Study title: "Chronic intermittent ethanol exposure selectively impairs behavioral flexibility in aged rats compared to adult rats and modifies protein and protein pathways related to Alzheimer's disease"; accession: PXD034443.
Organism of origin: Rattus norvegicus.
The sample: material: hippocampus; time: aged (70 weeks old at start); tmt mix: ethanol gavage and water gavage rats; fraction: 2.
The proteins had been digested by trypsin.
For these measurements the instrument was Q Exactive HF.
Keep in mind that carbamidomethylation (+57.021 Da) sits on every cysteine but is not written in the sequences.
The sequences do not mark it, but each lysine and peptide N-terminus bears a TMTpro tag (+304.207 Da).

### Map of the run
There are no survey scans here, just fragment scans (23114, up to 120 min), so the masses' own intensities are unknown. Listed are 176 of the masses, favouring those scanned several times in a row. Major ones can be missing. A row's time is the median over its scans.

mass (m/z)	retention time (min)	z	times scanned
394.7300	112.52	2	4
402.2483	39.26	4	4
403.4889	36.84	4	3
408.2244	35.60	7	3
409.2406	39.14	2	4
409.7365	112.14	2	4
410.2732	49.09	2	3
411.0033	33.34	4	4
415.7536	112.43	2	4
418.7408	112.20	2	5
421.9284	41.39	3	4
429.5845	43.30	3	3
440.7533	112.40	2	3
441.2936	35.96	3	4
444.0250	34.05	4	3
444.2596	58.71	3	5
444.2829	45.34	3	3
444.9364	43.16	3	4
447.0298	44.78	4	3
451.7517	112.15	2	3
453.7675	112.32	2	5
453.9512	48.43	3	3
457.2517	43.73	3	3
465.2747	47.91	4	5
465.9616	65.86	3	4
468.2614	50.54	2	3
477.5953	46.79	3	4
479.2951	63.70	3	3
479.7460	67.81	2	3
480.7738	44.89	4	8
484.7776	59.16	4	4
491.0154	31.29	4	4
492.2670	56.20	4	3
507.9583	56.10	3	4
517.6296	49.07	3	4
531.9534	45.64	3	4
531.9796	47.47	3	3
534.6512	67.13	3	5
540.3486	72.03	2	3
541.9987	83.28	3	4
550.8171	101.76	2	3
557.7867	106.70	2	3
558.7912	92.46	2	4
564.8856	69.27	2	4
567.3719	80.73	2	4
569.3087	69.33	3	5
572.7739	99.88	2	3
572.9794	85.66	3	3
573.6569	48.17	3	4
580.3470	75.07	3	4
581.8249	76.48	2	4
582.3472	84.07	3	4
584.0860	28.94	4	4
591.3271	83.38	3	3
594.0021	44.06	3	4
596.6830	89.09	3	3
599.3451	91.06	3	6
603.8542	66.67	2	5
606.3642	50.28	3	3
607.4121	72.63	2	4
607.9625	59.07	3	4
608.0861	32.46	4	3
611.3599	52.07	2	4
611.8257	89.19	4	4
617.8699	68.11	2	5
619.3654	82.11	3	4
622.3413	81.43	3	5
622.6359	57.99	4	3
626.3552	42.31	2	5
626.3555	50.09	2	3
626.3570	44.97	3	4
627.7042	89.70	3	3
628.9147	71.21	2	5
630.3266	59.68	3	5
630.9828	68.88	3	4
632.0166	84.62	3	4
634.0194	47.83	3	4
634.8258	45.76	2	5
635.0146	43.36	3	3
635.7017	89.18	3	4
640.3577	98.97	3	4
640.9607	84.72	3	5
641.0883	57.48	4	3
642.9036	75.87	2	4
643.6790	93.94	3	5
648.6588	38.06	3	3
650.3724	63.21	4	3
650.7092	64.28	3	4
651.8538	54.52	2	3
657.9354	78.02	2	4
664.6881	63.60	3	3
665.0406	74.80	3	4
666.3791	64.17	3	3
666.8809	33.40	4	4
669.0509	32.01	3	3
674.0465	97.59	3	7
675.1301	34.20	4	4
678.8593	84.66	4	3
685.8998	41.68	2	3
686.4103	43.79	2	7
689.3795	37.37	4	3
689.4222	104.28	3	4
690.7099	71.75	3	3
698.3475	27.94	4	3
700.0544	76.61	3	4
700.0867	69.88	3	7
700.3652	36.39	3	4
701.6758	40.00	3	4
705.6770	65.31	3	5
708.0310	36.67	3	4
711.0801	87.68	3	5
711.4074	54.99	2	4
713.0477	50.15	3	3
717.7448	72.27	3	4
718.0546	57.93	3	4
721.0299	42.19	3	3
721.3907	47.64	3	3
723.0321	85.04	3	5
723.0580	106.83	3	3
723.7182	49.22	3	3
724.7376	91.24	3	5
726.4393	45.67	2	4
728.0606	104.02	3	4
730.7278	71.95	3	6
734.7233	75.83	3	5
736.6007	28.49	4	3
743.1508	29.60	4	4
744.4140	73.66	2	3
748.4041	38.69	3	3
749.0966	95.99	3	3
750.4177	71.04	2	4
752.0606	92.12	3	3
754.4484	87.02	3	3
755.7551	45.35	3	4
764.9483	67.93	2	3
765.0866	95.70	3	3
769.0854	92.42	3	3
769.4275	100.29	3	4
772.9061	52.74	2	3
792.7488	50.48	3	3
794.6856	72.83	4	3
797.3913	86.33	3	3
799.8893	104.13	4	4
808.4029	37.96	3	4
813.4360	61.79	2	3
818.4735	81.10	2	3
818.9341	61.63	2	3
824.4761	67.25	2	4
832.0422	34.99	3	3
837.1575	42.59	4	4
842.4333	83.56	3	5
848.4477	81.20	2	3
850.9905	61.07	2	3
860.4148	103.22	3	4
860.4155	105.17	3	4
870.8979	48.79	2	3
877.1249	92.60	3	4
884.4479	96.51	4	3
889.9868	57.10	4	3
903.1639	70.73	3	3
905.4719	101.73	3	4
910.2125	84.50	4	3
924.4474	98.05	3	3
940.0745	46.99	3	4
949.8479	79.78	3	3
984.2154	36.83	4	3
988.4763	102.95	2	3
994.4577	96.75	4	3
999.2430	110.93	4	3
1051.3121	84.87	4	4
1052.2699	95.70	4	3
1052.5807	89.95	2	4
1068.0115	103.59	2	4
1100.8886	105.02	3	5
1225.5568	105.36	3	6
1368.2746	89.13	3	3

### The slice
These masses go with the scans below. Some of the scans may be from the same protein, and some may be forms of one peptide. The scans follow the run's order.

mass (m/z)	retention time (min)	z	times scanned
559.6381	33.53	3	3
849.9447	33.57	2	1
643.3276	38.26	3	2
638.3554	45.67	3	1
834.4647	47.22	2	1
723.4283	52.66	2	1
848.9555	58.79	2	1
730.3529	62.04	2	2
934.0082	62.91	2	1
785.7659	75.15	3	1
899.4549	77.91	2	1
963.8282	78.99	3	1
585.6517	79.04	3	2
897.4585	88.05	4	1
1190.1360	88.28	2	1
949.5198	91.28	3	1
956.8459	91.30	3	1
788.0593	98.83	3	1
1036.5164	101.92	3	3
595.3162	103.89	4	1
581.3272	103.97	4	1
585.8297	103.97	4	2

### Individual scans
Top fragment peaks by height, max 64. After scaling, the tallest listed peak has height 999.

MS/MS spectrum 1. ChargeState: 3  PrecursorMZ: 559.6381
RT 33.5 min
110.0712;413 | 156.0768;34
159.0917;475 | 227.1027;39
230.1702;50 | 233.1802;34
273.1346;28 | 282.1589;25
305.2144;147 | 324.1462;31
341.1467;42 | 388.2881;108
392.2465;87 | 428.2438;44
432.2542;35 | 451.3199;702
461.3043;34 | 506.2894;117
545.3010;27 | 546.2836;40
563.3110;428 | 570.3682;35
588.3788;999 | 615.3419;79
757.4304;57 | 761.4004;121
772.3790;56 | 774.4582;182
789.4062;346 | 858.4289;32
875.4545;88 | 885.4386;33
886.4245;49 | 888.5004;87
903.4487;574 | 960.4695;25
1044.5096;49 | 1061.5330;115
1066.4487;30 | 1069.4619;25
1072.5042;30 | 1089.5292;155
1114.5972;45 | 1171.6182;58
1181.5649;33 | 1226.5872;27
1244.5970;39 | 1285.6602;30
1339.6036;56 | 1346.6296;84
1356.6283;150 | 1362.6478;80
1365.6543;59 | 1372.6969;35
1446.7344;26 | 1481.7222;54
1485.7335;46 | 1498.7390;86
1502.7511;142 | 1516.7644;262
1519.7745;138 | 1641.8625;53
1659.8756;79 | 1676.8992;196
ID: SNGPENWHK - 0.99
Source protein: Carbonic anhydrase 2 (Ca2, P27139)
Identified fragments: 451.3199 is y1; 588.3788 is y2; 774.4582 is y3; 888.5004 is y4; 1114.5972 is y6; 1171.6182 is y7; 1285.6602 is y8; 392.2465 is b1; 506.2894 is b2; 563.3110 is b3; 789.4062 is b5; 903.4487 is b6; 1089.5292 is b7; 1226.5872 is b8; 570.3682 is y2-H2O; 757.4304 is y3-NH3; 545.3010 is b3-H2O; 546.2836 is b3-NH3; 772.3790 is b5-NH3; 885.4386 is b6-H2O; 886.4245 is b6-NH3; 1072.5042 is b7-NH3; 875.4545 is a6; 1061.5330 is a7; 1676.8992 is precursor; 227.1027 is internal PE; 324.1462 is internal WH; 341.1467 is internal PEN; 110.0712 is immonium H; 159.0917 is immonium W; 305.2144 is intact tag

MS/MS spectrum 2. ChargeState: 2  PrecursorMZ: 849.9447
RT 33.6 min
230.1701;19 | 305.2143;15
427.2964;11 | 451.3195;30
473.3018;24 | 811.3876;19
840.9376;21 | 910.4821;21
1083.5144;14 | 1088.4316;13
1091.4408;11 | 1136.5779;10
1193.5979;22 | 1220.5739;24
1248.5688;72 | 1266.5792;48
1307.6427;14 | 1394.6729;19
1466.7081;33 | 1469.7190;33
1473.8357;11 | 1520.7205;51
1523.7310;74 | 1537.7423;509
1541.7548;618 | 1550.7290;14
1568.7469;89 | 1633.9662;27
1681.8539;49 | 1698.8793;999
ID: SNGPENWHK with a sodium ion in place of a proton (+21.982 Da) (unlocalised) - 0.40
Source protein: Carbonic anhydrase 2 (Ca2, P27139), if the peptide is right
Identified fragments: 451.3195 is y1; 1136.5779 is y6; 1193.5979 is y7; 1307.6427 is y8; 811.3876 is b5; 1248.5688 is b8; 1220.5739 is a8; 840.9376 is precursor-H2O 2+; 1698.8793 is precursor; 305.2143 is intact tag

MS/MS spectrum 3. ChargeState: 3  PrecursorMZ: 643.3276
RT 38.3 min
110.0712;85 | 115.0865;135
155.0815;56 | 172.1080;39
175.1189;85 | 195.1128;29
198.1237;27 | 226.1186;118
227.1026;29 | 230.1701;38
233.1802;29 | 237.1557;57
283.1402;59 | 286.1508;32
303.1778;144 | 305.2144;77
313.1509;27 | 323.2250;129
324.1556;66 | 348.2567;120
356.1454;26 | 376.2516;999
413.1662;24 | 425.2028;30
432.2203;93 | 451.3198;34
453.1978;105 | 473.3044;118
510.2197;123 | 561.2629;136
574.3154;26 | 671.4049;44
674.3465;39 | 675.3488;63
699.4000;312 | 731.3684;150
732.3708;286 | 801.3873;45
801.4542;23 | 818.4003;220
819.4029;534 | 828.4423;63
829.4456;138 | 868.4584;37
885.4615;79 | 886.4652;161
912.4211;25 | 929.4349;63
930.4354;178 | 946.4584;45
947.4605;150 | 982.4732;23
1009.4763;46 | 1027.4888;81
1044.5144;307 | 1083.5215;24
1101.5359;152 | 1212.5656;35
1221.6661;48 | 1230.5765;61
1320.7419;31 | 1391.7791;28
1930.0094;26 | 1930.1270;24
ID: APPEEGPQSGLEEQR - 0.99
Source protein: Capping protein inhibiting regulator of actin dynamics (Cracd, A0ABK0LCY4)
Identified fragments: 175.1189 is y1; 303.1778 is y2; 432.2203 is y3; 561.2629 is y4; 674.3465 is y5; 731.3684 is y6; 818.4003 is y7; 946.4584 is y8; 376.2516 is b1; 473.3044 is b2; 699.4000 is b4; 828.4423 is b5; 885.4615 is b6; 286.1508 is y2-NH3; 929.4349 is y8-NH3; 348.2567 is a1; 671.4049 is a4; 155.0815 is internal GP; 195.1128 is internal PP; 198.1237 is internal PQ-CO; 226.1186 is internal PQ; 227.1026 is internal PE; 283.1402 is internal GPQ; 313.1509 is internal PQS; 324.1556 is internal PPE; 356.1454 is internal PEE; 413.1662 is internal PEEG; 453.1978 is internal PPEE; 510.2197 is internal PPEEG; 305.2144 is intact tag

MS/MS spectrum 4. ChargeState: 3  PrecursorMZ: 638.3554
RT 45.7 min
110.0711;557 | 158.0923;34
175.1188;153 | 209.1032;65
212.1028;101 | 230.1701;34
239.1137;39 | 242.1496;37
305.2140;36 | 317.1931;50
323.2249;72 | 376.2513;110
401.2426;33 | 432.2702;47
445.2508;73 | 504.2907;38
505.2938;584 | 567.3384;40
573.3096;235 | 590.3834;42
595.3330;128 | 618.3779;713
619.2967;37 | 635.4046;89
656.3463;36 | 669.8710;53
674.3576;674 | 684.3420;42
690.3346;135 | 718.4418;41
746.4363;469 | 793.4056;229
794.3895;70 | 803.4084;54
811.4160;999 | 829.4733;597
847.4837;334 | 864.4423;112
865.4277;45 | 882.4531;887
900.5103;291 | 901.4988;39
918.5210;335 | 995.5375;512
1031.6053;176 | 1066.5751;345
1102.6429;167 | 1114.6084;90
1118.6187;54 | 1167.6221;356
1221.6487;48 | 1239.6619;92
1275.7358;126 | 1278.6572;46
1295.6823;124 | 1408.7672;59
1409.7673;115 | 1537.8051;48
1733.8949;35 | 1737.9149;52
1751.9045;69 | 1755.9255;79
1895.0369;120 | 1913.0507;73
ID: AELQTALAHTQQAAR - 0.99
Source protein: Golgin subfamily A member 2 (Golga2, Q62839)
Identified fragments: 175.1188 is y1; 317.1931 is y3; 445.2508 is y4; 573.3096 is y5; 674.3576 is y6; 811.4160 is y7; 882.4531 is y8; 995.5375 is y9; 1066.5751 is y10; 1167.6221 is y11; 1295.6823 is y12; 1408.7672 is y13; 1537.8051 is y14; 376.2513 is b1; 505.2938 is b2; 618.3779 is b3; 746.4363 is b4; 847.4837 is b5; 918.5210 is b6; 1031.6053 is b7; 1102.6429 is b8; 158.0923 is y1-NH3; 656.3463 is y6-H2O; 793.4056 is y7-H2O; 794.3895 is y7-NH3; 864.4423 is y8-H2O; 865.4277 is y8-NH3; 1278.6572 is y12-NH3; 829.4733 is b5-H2O; 900.5103 is b6-H2O; 901.4988 is b6-NH3; 590.3834 is a3; 718.4418 is a4; 1913.0507 is precursor; 209.1032 is internal AH; 239.1137 is internal HT; 242.1496 is internal LQ; 110.0711 is immonium H; 305.2140 is intact tag

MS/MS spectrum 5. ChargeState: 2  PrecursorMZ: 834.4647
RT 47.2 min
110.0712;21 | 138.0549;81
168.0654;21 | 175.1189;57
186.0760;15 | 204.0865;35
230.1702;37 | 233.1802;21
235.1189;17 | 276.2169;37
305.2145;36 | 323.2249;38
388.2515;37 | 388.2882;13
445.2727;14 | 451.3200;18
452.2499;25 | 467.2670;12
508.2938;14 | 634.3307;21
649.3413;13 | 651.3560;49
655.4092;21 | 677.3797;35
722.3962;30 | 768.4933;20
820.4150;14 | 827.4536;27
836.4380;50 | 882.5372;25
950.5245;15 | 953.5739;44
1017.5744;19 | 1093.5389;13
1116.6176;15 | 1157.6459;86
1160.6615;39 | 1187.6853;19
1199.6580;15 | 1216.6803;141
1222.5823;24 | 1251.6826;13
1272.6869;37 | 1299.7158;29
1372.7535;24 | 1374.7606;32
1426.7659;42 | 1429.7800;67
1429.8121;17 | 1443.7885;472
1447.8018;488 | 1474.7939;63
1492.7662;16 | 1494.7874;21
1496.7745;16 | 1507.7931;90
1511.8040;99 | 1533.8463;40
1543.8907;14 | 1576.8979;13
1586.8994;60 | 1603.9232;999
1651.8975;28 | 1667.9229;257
ID: M[Oxidation]GPLINAPHLER - 0.90
Source protein: 4-trimethylaminobutyraldehyde dehydrogenase (Aldh9a1, Q9JLJ3)
Identified fragments: 175.1189 is y1; 651.3560 is y5; 722.3962 is y6; 836.4380 is y7; 1216.6803 is y11; 452.2499 is b1; 1017.5744 is b7; 1251.6826 is b9; 634.3307 is y5-NH3; 1199.6580 is y11-NH3; 445.2727 is b2-CH4SO; 655.4092 is b4-CH4SO; 768.4933 is b5-CH4SO; 882.5372 is b6-CH4SO; 953.5739 is b7-CH4SO; 1187.6853 is b9-CH4SO; 1429.8121 is b11-CH4SO; 1667.9229 is precursor; 110.0712 is immonium H; 305.2145 is intact tag

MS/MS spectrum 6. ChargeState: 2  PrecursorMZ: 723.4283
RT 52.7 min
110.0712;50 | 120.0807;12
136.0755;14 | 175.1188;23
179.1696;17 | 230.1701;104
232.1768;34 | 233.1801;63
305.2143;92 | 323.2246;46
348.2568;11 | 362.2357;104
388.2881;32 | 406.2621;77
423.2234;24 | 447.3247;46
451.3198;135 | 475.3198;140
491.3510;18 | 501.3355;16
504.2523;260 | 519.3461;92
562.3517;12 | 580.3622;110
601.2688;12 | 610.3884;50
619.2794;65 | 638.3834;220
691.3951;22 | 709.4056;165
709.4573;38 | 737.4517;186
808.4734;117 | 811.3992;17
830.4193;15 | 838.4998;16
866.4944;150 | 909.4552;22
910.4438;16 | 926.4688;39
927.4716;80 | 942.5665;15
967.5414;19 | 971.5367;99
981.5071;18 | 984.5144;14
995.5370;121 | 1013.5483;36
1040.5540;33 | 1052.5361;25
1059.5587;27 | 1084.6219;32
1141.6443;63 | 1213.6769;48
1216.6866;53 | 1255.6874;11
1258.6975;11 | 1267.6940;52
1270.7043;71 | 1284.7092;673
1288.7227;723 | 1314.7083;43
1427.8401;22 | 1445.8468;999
ID: GLYVEEK - 0.99
Source protein: Elongation factor-like GTPase 1 (Efl1, A6JCK4)
Identified fragments: 451.3198 is y1; 580.3622 is y2; 709.4056 is y3; 808.4734 is y4; 971.5367 is y5; 1084.6219 is y6; 362.2357 is b1; 475.3198 is b2; 638.3834 is b3; 737.4517 is b4; 866.4944 is b5; 995.5370 is b6; 562.3517 is y2-H2O; 691.3951 is y3-H2O; 447.3247 is a2; 610.3884 is a3; 709.4573 is a4; 838.4998 is a5; 967.5414 is a6; 1445.8468 is precursor; 136.0755 is immonium Y; 305.2143 is intact tag

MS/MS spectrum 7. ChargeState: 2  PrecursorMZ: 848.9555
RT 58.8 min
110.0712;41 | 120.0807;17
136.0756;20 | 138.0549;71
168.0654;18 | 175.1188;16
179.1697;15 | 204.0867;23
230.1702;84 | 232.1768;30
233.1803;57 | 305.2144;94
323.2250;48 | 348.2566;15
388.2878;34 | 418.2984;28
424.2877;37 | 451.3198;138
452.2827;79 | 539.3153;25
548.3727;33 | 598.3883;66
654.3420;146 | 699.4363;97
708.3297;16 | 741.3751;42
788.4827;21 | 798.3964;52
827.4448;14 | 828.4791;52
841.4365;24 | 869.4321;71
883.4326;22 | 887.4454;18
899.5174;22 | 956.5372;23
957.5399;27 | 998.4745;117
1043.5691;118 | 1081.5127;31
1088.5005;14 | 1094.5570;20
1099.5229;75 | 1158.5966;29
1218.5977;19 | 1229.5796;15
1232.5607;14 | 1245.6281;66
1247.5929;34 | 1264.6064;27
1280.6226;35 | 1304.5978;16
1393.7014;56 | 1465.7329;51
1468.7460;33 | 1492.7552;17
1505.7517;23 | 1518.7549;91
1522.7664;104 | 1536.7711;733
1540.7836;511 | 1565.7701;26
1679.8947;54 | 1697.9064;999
ID: FSDSGAETFK - 0.99
Source protein: Capping protein inhibiting regulator of actin dynamics (Cracd, A0ABK0LCY4)
Identified fragments: 451.3198 is y1; 598.3883 is y2; 699.4363 is y3; 828.4791 is y4; 899.5174 is y5; 956.5372 is y6; 1043.5691 is y7; 1158.5966 is y8; 1245.6281 is y9; 452.2827 is b1; 539.3153 is b2; 654.3420 is b3; 741.3751 is b4; 798.3964 is b5; 869.4321 is b6; 998.4745 is b7; 1099.5229 is b8; 1081.5127 is b8-H2O; 424.2877 is a1; 841.4365 is a6; 120.0807 is immonium F; 305.2144 is intact tag; 957.5399 is y6 iso1

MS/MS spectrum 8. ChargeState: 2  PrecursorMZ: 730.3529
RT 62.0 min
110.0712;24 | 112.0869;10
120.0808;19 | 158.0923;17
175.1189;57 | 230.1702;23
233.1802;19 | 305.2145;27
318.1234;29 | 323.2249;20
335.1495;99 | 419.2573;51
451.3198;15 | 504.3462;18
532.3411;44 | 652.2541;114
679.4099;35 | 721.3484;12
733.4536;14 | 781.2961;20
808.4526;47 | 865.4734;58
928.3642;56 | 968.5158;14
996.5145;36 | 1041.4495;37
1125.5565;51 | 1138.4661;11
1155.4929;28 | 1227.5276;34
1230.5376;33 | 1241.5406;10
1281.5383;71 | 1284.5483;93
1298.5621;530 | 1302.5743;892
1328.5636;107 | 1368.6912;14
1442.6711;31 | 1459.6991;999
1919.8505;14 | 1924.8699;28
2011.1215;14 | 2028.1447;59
ID: NIFEGMECR - 0.99
Source protein: Dihydropyrimidinase-related protein 2 (Dpysl2, P47942)
Identified fragments: 175.1189 is y1; 335.1495 is y2; 652.2541 is y5; 781.2961 is y6; 928.3642 is y7; 1041.4495 is y8; 419.2573 is b1; 532.3411 is b2; 679.4099 is b3; 808.4526 is b4; 865.4734 is b5; 996.5145 is b6; 1125.5565 is b7; 158.0923 is y1-NH3; 318.1234 is y2-NH3; 504.3462 is a2; 968.5158 is a6; 721.3484 is precursor-H2O 2+; 1459.6991 is precursor; 112.0869 is immonium R-NH3; 120.0808 is immonium F; 305.2145 is intact tag

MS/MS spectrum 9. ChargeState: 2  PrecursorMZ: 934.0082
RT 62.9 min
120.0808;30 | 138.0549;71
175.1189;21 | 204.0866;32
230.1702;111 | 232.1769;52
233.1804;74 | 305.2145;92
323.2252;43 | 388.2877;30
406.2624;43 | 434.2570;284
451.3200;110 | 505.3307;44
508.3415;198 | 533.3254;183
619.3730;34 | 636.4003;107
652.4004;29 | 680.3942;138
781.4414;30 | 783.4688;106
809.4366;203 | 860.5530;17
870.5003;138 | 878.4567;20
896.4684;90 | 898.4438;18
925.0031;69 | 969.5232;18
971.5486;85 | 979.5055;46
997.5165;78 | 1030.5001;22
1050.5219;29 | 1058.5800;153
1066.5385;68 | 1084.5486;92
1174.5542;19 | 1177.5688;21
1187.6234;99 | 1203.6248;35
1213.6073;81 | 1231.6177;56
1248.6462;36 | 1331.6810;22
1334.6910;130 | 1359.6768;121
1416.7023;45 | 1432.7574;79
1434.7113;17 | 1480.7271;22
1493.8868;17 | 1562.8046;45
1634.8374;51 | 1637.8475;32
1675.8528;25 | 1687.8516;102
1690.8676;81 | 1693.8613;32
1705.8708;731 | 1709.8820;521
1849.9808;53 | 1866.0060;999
ID: EVFESTSFQGK - 0.99
Source protein: F-box protein 41 (Fbxo41, A0A0G2K9A9)
Identified fragments: 451.3200 is y1; 508.3415 is y2; 636.4003 is y3; 783.4688 is y4; 870.5003 is y5; 971.5486 is y6; 1058.5800 is y7; 1187.6234 is y8; 1334.6910 is y9; 434.2570 is b1; 533.3254 is b2; 680.3942 is b3; 809.4366 is b4; 896.4684 is b5; 997.5165 is b6; 1084.5486 is b7; 1231.6177 is b8; 1359.6768 is b9; 1416.7023 is b10; 619.3730 is y3-NH3; 878.4567 is b5-H2O; 979.5055 is b6-H2O; 1066.5385 is b7-H2O; 1213.6073 is b8-H2O; 406.2624 is a1; 505.3307 is a2; 652.4004 is a3; 781.4414 is a4; 969.5232 is a6; 1203.6248 is a8; 1331.6810 is a9; 925.0031 is precursor-H2O 2+; 120.0808 is immonium F; 305.2145 is intact tag

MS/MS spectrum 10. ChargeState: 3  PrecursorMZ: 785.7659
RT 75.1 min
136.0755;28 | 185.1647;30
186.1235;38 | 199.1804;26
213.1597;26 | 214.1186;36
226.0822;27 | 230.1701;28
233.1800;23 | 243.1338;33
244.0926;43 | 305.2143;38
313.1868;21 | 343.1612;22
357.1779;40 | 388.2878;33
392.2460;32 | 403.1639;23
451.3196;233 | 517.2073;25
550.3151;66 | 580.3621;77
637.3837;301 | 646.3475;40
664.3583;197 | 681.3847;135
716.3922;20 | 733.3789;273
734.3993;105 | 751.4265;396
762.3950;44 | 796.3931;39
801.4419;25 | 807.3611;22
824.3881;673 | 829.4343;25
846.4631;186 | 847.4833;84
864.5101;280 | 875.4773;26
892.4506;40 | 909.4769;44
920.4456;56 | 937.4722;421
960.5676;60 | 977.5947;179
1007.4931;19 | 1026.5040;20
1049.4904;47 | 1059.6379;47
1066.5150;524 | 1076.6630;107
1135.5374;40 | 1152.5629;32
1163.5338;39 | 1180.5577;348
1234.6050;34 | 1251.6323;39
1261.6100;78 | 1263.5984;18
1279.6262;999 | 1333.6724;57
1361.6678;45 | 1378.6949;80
ID: SGTNCLENVVILNGEK - 0.99
Source protein: Brefeldin A-inhibited guanine nucleotide-exchange protein 1 (Arfgef1, D4A631)
Identified fragments: 451.3196 is y1; 580.3621 is y2; 637.3837 is y3; 751.4265 is y4; 864.5101 is y5; 977.5947 is y6; 1076.6630 is y7; 846.4631 is y12 2+; 392.2460 is b1; 550.3151 is b3; 664.3583 is b4; 824.3881 is b5; 937.4722 is b6; 1066.5150 is b7; 1180.5577 is b8; 1279.6262 is b9; 1378.6949 is b10; 734.3993 is y4-NH3; 847.4833 is y5-NH3; 960.5676 is y6-NH3; 1059.6379 is y7-NH3; 646.3475 is b4-H2O; 807.3611 is b5-NH3; 920.4456 is b6-NH3; 1049.4904 is b7-NH3; 1163.5338 is b8-NH3; 1261.6100 is b9-H2O; 1361.6678 is b10-NH3; 796.3931 is a5; 909.4769 is a6; 1152.5629 is a8; 1251.6323 is a9; 185.1647 is internal VI-CO; 186.1235 is internal NV-CO; 213.1597 is internal VI; 214.1186 is internal NV; 226.0822 is internal EN-H2O; 243.1338 is internal LE; 244.0926 is internal EN; 313.1868 is internal NVV; 343.1612 is internal ENV; 357.1779 is internal LEN; 403.1639 is internal CLE; 517.2073 is internal NCLE; 305.2143 is intact tag

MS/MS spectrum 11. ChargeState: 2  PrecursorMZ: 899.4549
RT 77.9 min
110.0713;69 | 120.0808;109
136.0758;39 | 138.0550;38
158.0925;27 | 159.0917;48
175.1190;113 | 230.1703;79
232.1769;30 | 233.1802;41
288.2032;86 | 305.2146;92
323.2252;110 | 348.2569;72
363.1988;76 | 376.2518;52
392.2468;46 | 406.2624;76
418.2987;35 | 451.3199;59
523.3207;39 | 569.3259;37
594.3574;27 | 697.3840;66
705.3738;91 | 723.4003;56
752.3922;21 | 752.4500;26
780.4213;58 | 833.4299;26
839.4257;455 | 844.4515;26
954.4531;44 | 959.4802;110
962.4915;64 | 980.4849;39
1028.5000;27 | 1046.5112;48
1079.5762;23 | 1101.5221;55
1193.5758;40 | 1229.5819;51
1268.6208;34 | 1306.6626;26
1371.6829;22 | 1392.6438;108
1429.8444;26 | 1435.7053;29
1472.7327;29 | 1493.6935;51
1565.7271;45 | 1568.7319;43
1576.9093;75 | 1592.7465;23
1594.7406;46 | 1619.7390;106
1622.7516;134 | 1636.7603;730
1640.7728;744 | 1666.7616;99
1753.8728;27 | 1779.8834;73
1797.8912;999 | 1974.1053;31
ID: TYQFDSFLESTR - 0.99
Source protein: Adhesion G protein-coupled receptor B1 (Adgrb1, C0HL12)
Identified fragments: 175.1190 is y1; 363.1988 is y3; 752.3922 is y6; 839.4257 is y7; 954.4531 is y8; 1101.5221 is y9; 1229.5819 is y10; 1392.6438 is y11; 406.2624 is b1; 569.3259 is b2; 697.3840 is b3; 844.4515 is b4; 959.4802 is b5; 1046.5112 is b6; 1193.5758 is b7; 1306.6626 is b8; 1435.7053 is b9; 158.0925 is y1-NH3; 1028.5000 is b6-H2O; 1797.8912 is precursor; 120.0808 is immonium F; 136.0758 is immonium Y; 305.2146 is intact tag

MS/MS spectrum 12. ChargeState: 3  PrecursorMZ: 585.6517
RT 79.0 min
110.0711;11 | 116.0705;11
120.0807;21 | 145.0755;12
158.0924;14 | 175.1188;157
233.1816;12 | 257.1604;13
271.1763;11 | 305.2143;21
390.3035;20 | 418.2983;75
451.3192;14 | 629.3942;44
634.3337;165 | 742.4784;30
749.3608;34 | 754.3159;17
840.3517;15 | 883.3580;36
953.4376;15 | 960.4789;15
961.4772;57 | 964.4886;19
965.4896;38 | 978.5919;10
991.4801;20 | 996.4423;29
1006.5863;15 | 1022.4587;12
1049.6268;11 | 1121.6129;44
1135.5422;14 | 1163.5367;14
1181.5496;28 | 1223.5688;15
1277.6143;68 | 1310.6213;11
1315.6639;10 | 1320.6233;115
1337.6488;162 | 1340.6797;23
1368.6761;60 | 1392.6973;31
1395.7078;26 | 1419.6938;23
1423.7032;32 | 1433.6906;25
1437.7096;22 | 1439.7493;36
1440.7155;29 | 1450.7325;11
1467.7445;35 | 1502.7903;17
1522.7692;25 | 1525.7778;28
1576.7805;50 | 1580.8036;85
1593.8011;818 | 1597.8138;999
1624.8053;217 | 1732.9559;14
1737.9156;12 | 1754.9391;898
ID: IPGGIIEDSCVLR and a sodium ion in place of a proton (+21.982 Da), position not fixed by the fragments - 0.90
Source protein: T-complex protein 1 subunit gamma (Cct3, Q6P502)
Identified fragments: 175.1188 is y1; 634.3337 is y5; 749.3608 is y6; 1337.6488 is y12; 418.2983 is b1; 629.3942 is b4; 742.4784 is b5; 1006.5863 is b7; 1121.6129 is b8; 1368.6761 is b10; 1467.7445 is b11; 158.0924 is y1-NH3; 271.1763 is y2-NH3; 883.3580 is y7-NH3; 996.4423 is y8-NH3; 1223.5688 is y11-NH3; 1320.6233 is y12-NH3; 390.3035 is a1; 978.5919 is a7; 1340.6797 is a10; 1439.7493 is a11; 1754.9391 is precursor; 305.2143 is intact tag

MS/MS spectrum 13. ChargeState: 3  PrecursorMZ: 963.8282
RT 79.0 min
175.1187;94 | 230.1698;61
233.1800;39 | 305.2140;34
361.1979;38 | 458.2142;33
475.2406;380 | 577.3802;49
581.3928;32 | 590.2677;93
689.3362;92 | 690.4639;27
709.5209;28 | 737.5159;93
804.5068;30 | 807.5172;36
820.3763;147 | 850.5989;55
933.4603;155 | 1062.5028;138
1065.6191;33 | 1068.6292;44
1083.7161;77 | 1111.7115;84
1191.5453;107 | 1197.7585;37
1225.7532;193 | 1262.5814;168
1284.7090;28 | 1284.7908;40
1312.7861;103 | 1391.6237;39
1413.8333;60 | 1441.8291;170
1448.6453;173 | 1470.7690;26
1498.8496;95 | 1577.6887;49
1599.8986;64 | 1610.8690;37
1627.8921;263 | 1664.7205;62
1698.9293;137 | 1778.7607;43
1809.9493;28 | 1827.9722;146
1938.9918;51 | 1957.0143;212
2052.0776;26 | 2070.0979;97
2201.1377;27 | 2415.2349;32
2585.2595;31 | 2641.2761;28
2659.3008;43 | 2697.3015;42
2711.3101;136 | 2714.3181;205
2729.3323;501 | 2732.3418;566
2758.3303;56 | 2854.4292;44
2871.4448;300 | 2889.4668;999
ID: KLNFNSEGEAEELMVDNWR - 0.99
Source protein: Carbonic anhydrase 2 (Ca2, P27139)
Identified fragments: 175.1187 is y1; 361.1979 is y2; 475.2406 is y3; 590.2677 is y4; 689.3362 is y5; 820.3763 is y6; 933.4603 is y7; 1062.5028 is y8; 1191.5453 is y9; 1262.5814 is y10; 1391.6237 is y11; 1448.6453 is y12; 1577.6887 is y13; 1664.7205 is y14; 1778.7607 is y15; 737.5159 is b1; 850.5989 is b2; 1111.7115 is b4; 1225.7532 is b5; 1312.7861 is b6; 1441.8291 is b7; 1498.8496 is b8; 1627.8921 is b9; 1698.9293 is b10; 1827.9722 is b11; 1957.0143 is b12; 2070.0979 is b13; 2201.1377 is b14; 2415.2349 is b16; 458.2142 is y3-NH3; 1610.8690 is b9-NH3; 1809.9493 is b11-H2O; 1938.9918 is b12-H2O; 2052.0776 is b13-H2O; 709.5209 is a1; 1083.7161 is a4; 1197.7585 is a5; 1284.7908 is a6; 1413.8333 is a7; 1599.8986 is a9; 2889.4668 is precursor; 305.2140 is intact tag

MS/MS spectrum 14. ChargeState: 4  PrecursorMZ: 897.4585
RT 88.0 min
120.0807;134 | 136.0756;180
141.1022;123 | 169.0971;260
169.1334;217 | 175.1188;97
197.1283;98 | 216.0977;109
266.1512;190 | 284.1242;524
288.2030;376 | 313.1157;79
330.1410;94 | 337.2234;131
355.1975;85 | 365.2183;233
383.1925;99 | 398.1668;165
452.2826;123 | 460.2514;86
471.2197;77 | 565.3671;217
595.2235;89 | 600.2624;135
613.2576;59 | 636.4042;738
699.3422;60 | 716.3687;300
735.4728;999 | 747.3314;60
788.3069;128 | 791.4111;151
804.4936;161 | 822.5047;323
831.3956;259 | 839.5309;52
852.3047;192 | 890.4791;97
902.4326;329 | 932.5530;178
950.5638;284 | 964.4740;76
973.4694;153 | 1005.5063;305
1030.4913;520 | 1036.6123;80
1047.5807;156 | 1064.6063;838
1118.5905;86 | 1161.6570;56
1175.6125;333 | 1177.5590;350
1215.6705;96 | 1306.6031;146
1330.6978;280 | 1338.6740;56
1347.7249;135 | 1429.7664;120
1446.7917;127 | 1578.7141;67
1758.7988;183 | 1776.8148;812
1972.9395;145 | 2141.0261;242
ID: FLAVSQNPADVPAPVPTGSQEFGAADQQGDLR - 0.99
Source protein: Golgin subfamily A member 2 (Golga2, Q62839)
Identified fragments: 175.1188 is y1; 288.2030 is y2; 460.2514 is y4; 716.3687 is y6; 831.3956 is y7; 902.4326 is y8; 973.4694 is y9; 1030.4913 is y10; 1177.5590 is y11; 1306.6031 is y12; 1578.7141 is y15; 1776.8148 is y17; 1972.9395 is y19; 2141.0261 is y21; 452.2826 is b1; 565.3671 is b2; 636.4042 is b3; 735.4728 is b4; 822.5047 is b5; 950.5638 is b6; 1064.6063 is b7; 1161.6570 is b8; 1347.7249 is b10; 1446.7917 is b11; 699.3422 is y6-NH3; 1758.7988 is y17-H2O; 804.4936 is b5-H2O; 932.5530 is b6-H2O; 1047.5807 is b7-NH3; 1215.6705 is b9-NH3; 1330.6978 is b10-NH3; 1429.7664 is b11-NH3; 1036.6123 is a7; 141.1022 is internal PA-CO; 169.0971 is internal PA; 169.1334 is internal VP-CO; 197.1283 is internal VP; 216.0977 is internal SQ; 266.1512 is internal PAP; 284.1242 is internal PAD; 330.1410 is internal SQN; 355.1975 is internal VPTG; 365.2183 is internal VPAP; 383.1925 is internal PADV; 398.1668 is internal NPAD; 471.2197 is internal PTGSQ; 600.2624 is internal PTGSQE; 120.0807 is immonium F

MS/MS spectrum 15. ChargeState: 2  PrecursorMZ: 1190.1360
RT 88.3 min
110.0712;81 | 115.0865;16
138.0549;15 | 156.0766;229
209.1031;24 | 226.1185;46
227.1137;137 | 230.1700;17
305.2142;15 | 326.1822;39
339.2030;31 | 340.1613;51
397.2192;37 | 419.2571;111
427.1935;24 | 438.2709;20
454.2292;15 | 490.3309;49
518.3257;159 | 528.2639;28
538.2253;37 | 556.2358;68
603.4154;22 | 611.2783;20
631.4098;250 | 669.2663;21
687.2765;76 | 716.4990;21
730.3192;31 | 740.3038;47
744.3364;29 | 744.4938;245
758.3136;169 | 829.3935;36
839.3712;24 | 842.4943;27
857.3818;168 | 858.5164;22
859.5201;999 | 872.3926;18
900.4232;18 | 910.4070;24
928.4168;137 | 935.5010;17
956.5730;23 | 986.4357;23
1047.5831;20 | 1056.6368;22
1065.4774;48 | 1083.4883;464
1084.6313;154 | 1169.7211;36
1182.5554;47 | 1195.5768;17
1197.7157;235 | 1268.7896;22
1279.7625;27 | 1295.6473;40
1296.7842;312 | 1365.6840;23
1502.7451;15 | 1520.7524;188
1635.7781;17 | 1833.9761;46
ID: NVLLDPQLVPGGGASEMAVAH - 0.99
Source protein: T-complex protein 1 subunit gamma (Cct3, Q6P502)
Identified fragments: 156.0766 is y1; 227.1137 is y2; 326.1822 is y3; 397.2192 is y4; 528.2639 is y5; 744.3364 is y7; 872.3926 is y9; 986.4357 is y11; 1083.4883 is y12; 1182.5554 is y13; 1295.6473 is y14; 1520.7524 is y16; 1635.7781 is y17; 419.2571 is b1; 518.3257 is b2; 631.4098 is b3; 744.4938 is b4; 859.5201 is b5; 956.5730 is b6; 1084.6313 is b7; 1197.7157 is b8; 1296.7842 is b9; 209.1031 is y2-H2O; 1065.4774 is y12-H2O; 1502.7451 is y16-H2O; 842.4943 is b5-NH3; 1279.7625 is b9-NH3; 490.3309 is a2; 603.4154 is a3; 716.4990 is a4; 1056.6368 is a7; 1169.7211 is a8; 1268.7896 is a9; 226.1185 is internal PQ; 339.2030 is internal PQL; 340.1613 is internal PGGGA; 427.1935 is internal PGGGAS; 438.2709 is internal PQLV; 454.2292 is internal LDPQ; 110.0712 is immonium H; 305.2142 is intact tag

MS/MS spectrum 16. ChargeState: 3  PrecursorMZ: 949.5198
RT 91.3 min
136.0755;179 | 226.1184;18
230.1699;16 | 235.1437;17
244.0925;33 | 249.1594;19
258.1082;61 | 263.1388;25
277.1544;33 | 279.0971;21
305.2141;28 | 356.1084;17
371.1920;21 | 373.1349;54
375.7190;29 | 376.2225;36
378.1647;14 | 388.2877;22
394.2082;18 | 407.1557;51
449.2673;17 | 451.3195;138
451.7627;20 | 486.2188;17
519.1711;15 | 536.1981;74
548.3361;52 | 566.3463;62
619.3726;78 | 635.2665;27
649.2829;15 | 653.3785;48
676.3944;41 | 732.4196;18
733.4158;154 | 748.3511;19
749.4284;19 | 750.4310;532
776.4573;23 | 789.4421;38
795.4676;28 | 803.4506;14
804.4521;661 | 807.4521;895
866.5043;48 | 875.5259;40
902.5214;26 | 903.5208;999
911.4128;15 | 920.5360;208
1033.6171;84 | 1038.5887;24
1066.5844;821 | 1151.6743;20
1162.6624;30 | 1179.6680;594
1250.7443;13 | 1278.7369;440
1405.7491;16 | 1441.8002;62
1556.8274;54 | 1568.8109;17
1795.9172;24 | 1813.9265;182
ID: GSVAGGAVYLVYDQELLGPSDK - 0.99
Source protein: MICOS complex subunit MIC13 (Micos13, M0R719)
Identified fragments: 451.3195 is y1; 566.3463 is y2; 653.3785 is y3; 750.4310 is y4; 375.7190 is y4 2+; 807.4521 is y5; 920.5360 is y6; 1033.6171 is y7; 1162.6624 is y8; 1405.7491 is y10; 1568.8109 is y11; 449.2673 is b2; 548.3361 is b3; 619.3726 is b4; 676.3944 is b5; 733.4158 is b6; 804.4521 is b7; 903.5208 is b8; 1066.5844 is b9; 1179.6680 is b10; 1278.7369 is b11; 1441.8002 is b12; 1556.8274 is b13; 1813.9265 is b15; 732.4196 is y4-H2O; 789.4421 is y5-H2O; 902.5214 is y6-H2O; 451.7627 is y6-H2O 2+; 1795.9172 is b15-H2O; 776.4573 is a7; 875.5259 is a8; 1038.5887 is a9; 1151.6743 is a10; 1250.7443 is a11; 235.1437 is internal VY-CO; 244.0925 is internal DQ; 249.1594 is internal YL-CO; 258.1082 is internal QE; 263.1388 is internal VY; 277.1544 is internal YL; 279.0971 is internal YD; 371.1920 is internal QEL; 373.1349 is internal DQE; 376.2225 is internal VYL; 378.1647 is internal VYD; 407.1557 is internal YDQ; 486.2188 is internal DQEL; 536.1981 is internal YDQE; 136.0755 is immonium Y; 305.2141 is intact tag

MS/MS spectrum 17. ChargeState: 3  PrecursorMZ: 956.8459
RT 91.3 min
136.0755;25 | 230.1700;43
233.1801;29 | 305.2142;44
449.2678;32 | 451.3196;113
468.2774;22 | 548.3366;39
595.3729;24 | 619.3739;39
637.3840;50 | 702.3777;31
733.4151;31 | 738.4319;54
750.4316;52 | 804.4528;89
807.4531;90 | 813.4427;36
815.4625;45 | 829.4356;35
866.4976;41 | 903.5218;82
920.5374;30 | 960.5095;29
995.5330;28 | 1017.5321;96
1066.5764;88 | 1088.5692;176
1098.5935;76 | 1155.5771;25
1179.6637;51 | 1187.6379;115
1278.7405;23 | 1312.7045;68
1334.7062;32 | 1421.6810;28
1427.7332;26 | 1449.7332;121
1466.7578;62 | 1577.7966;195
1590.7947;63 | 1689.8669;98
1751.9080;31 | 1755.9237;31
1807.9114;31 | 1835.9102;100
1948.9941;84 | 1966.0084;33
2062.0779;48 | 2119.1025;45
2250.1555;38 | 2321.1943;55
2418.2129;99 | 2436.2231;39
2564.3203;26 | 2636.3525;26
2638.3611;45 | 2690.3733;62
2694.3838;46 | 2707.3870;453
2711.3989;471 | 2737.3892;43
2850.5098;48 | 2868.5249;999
Compared with scan 16, the neutral mass is about 21.98 Da heavier. The peaks in common include scan 16's b8, b9, b10, b11, y1, y4, y5 and y6. Moved by the same mass: that scan's b15 to 1835.9102, y10 to 1427.7332, y11 to 1590.7947.
ID: GSVAGGAVYLVYDQELLGPSDK + a sodium ion in place of a proton (+21.982 Da) (site open) - 0.90
Source protein: MICOS complex subunit MIC13 (Micos13, M0R719)
Identified fragments: 451.3196 is y1; 750.4316 is y4; 807.4531 is y5; 920.5374 is y6; 1312.7045 is y9; 1427.7332 is y10; 1590.7947 is y11; 1689.8669 is y12; 1966.0084 is y14; 2250.1555 is y18; 2321.1943 is y19; 449.2678 is b2; 548.3366 is b3; 619.3739 is b4; 733.4151 is b6; 804.4528 is b7; 903.5218 is b8; 1066.5764 is b9; 1179.6637 is b10; 1278.7405 is b11; 1835.9102 is b15; 1948.9941 is b16; 2062.0779 is b17; 2119.1025 is b18; 2418.2129 is b21; 1807.9114 is a15; 2868.5249 is precursor; 136.0755 is immonium Y; 305.2142 is intact tag

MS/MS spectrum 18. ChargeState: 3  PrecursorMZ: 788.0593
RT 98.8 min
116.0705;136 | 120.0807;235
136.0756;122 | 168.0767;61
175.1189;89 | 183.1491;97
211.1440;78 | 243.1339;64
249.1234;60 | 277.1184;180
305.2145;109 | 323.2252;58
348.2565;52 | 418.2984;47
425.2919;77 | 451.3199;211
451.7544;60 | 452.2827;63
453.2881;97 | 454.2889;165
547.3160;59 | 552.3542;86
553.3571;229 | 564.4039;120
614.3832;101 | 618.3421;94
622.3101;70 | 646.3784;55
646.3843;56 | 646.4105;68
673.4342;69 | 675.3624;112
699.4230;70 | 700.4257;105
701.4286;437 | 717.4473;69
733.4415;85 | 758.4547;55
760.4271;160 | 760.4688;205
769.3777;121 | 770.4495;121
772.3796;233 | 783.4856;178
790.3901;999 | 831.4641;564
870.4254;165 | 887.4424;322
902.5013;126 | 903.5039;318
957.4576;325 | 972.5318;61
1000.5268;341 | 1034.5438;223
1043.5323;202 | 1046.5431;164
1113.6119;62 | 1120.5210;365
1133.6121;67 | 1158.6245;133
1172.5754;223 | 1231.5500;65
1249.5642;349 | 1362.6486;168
ID: SPEGDPLLEYSTFNFWR - 0.99
Source protein: Protein AF1q (Mllt11, Q5M971)
Identified fragments: 175.1189 is y1; 622.3101 is y4; 769.3777 is y5; 870.4254 is y6; 957.4576 is y7; 1120.5210 is y8; 1249.5642 is y9; 1362.6486 is y10; 618.3421 is b3; 675.3624 is b4; 790.3901 is b5; 887.4424 is b6; 1000.5268 is b7; 1113.6119 is b8; 1231.5500 is y9-H2O; 772.3796 is b5-H2O; 972.5318 is a7; 183.1491 is internal PL-CO; 211.1440 is internal PL; 243.1339 is internal LE; 249.1234 is internal TF; 120.0807 is immonium F; 136.0756 is immonium Y; 305.2145 is intact tag

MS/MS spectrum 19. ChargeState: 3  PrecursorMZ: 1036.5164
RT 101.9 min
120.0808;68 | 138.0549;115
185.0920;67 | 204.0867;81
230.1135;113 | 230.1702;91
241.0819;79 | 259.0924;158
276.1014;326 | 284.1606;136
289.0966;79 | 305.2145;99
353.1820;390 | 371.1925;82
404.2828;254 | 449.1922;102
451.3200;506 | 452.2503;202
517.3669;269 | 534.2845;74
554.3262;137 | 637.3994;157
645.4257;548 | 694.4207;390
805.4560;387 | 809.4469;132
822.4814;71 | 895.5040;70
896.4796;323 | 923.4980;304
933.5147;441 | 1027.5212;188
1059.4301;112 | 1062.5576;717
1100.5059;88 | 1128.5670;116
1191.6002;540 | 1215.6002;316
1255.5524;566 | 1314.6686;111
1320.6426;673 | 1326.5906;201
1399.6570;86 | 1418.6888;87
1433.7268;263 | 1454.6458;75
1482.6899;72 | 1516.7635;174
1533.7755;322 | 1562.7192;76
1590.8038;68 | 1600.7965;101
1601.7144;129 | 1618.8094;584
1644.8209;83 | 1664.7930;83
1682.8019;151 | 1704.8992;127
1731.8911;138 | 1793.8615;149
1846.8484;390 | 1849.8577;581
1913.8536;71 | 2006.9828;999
ID: VLQCQEEELTQMVSTMSDGWK - 0.99
Source protein: BTB/POZ domain-containing protein KCTD5 (Kctd5, B5DEL1)
Identified fragments: 451.3200 is y1; 637.3994 is y2; 694.4207 is y3; 809.4469 is y4; 896.4796 is y5; 1027.5212 is y6; 1128.5670 is y7; 1215.6002 is y8; 1314.6686 is y9; 404.2828 is b1; 517.3669 is b2; 645.4257 is b3; 805.4560 is b4; 933.5147 is b5; 1062.5576 is b6; 1191.6002 is b7; 1320.6426 is b8; 1433.7268 is b9; 1793.8615 is b12; 1516.7635 is b10-H2O; 1644.8209 is b11-H2O; 230.1135 is internal TQ; 241.0819 is internal EE-H2O; 259.0924 is internal EE; 289.0966 is internal QC; 305.2145 is intact tag

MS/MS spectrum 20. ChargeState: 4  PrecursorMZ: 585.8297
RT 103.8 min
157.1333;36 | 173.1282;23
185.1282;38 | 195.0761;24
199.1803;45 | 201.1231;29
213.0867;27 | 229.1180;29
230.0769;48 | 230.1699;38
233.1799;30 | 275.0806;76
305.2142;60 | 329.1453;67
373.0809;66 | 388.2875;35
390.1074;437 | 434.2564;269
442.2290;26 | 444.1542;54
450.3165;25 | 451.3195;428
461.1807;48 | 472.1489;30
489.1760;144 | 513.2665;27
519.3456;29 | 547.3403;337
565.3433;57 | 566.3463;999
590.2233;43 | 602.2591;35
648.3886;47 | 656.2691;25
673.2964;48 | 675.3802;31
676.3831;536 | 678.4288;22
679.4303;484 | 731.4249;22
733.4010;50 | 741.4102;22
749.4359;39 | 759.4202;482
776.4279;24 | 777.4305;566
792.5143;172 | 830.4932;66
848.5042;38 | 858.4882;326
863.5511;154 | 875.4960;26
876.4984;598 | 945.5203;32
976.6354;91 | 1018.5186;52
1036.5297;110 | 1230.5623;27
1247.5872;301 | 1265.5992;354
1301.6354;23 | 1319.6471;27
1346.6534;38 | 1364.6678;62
ID: ELETVCNDVLALLDK - 0.99
Source protein: 14-3-3 protein eta (Ywhah, P68511)
Identified fragments: 451.3195 is y1; 566.3463 is y2; 679.4303 is y3; 792.5143 is y4; 863.5511 is y5; 976.6354 is y6; 434.2564 is b1; 547.3403 is b2; 676.3831 is b3; 777.4305 is b4; 876.4984 is b5; 1036.5297 is b6; 1265.5992 is b8; 1364.6678 is b9; 945.5203 is y14-NH3 2+; 759.4202 is b4-H2O; 858.4882 is b5-H2O; 1018.5186 is b6-H2O; 1247.5872 is b8-H2O; 1346.6534 is b9-H2O; 519.3456 is a2; 648.3886 is a3; 749.4359 is a4; 848.5042 is a5; 157.1333 is internal LA-CO; 173.1282 is internal TV-CO; 185.1282 is internal LA; 201.1231 is internal TV; 229.1180 is internal LD; 230.0769 is internal ND; 275.0806 is internal CN; 329.1453 is internal NDV; 390.1074 is internal CND; 442.2290 is internal NDVL; 489.1760 is internal VCND; 305.2142 is intact tag

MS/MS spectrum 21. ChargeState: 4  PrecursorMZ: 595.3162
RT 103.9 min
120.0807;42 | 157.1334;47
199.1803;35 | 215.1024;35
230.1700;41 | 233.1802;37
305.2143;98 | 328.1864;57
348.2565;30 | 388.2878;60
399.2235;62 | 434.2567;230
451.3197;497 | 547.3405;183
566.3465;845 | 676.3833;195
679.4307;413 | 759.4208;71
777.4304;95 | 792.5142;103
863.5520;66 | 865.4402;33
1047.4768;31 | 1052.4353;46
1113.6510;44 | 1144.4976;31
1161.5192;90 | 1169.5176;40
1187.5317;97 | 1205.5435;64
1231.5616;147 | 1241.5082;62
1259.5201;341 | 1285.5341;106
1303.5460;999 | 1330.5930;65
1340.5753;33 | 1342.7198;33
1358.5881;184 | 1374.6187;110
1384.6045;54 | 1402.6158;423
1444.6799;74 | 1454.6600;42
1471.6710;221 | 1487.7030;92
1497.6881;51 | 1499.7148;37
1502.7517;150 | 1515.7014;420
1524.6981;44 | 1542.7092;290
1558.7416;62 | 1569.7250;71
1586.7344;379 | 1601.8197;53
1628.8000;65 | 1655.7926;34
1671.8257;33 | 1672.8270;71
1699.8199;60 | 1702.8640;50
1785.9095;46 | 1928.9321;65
Compared with scan 20, the neutral mass is about 37.95 Da heavier. Shared peaks include scan 20's b2, b3, b4, y1, y2, y3, y4 and y5. Shifted by that mass: that scan's b8 to 1303.5460, b9 to 1402.6158.
ID: ELETVCNDVLALLDK plus a calcium ion in place of two protons (+37.947 Da), site not determined - 0.90
Source protein: 14-3-3 protein eta (Ywhah, P68511)
Identified fragments: 451.3197 is y1; 566.3465 is y2; 679.4307 is y3; 792.5142 is y4; 863.5520 is y5; 1342.7198 is y9; 1502.7517 is y10; 1601.8197 is y11; 1702.8640 is y12; 434.2567 is b1; 547.3405 is b2; 676.3833 is b3; 777.4304 is b4; 1303.5460 is b8; 1402.6158 is b9; 1515.7014 is b10; 1586.7344 is b11; 1699.8199 is b12; 759.4208 is b4-H2O; 1285.5341 is b8-H2O; 1384.6045 is b9-H2O; 1497.6881 is b10-H2O; 1374.6187 is a9; 1487.7030 is a10; 1558.7416 is a11; 1671.8257 is a12; 305.2143 is intact tag

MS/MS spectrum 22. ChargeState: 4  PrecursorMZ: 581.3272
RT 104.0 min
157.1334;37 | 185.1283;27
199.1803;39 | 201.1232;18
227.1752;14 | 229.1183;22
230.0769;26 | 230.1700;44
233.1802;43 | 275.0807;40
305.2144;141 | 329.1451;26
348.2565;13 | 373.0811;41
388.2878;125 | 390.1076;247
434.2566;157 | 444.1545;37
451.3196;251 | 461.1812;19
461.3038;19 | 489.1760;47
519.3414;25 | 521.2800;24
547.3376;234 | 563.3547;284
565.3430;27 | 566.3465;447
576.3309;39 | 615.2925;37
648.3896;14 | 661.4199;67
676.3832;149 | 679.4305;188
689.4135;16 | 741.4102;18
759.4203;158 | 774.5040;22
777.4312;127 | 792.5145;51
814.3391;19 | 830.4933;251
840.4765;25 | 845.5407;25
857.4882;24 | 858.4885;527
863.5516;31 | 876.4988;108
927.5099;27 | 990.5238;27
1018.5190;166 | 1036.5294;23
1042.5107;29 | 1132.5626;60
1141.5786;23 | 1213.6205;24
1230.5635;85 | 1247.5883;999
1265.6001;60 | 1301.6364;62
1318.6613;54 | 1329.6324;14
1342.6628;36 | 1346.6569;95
ID: unidentified

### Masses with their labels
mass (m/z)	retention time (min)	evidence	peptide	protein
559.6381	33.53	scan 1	SNGPENWHK	Ca2
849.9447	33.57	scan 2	SNGPENWHK with a sodium ion in place of a proton (+21.982 Da); the site is not settled (only a guess)	Ca2, if the peptide is right
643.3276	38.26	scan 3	APPEEGPQSGLEEQR	Cracd
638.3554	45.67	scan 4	AELQTALAHTQQAAR	Golga2
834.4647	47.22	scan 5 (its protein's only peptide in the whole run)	M[Oxidation]GPLINAPHLER	Aldh9a1 (rests on one peptide)
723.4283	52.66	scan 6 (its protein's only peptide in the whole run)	GLYVEEK	Efl1 (rests on one peptide)
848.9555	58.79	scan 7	FSDSGAETFK	Cracd
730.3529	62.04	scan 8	NIFEGMECR	Dpysl2
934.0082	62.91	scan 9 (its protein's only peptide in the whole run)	EVFESTSFQGK	Fbxo41 (rests on one peptide)
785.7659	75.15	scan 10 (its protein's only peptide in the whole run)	SGTNCLENVVILNGEK	Arfgef1 (rests on one peptide)
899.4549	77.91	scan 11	TYQFDSFLESTR	Adgrb1
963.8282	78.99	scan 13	KLNFNSEGEAEELMVDNWR	Ca2
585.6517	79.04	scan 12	IPGGIIEDSCVLR, carrying a sodium ion in place of a proton (+21.982 Da) at an undetermined site	Cct3
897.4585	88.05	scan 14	FLAVSQNPADVPAPVPTGSQEFGAADQQGDLR	Golga2
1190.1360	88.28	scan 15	NVLLDPQLVPGGGASEMAVAH	Cct3
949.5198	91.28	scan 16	GSVAGGAVYLVYDQELLGPSDK	Micos13
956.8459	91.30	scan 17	GSVAGGAVYLVYDQELLGPSDK plus a sodium ion in place of a proton (+21.982 Da), site not determined	Micos13
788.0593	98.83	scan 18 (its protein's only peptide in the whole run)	SPEGDPLLEYSTFNFWR	Mllt11 (rests on one peptide)
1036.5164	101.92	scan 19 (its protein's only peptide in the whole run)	VLQCQEEELTQMVSTMSDGWK	Kctd5 (rests on one peptide)
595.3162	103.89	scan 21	ELETVCNDVLALLDK with a calcium ion in place of two protons (+37.947 Da); the site is not settled	Ywhah
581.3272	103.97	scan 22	unknown	-
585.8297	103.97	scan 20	ELETVCNDVLALLDK	Ywhah

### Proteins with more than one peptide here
- Scans 1 and 13: 2 peptides of Carbonic anhydrase 2 (Ca2, P27139). These scans cover residues 10-18 and 227-245 of its 260 residues. Scan 2 may belong here too.
- Scans 3 and 7: 2 peptides of Capping protein inhibiting regulator of actin dynamics (Cracd, A0ABK0LCY4). These scans cover residues 295-309 and 833-842 of its 1336 residues.
- Scans 4 and 14: 2 peptides of Golgin subfamily A member 2 (Golga2, Q62839). These scans cover residues 231-245 and 899-930 of its 998 residues.
- Scans 12 and 15: 2 peptides of T-complex protein 1 subunit gamma (Cct3, Q6P502). These scans cover residues 204-216 and 400-420 of its 545 residues.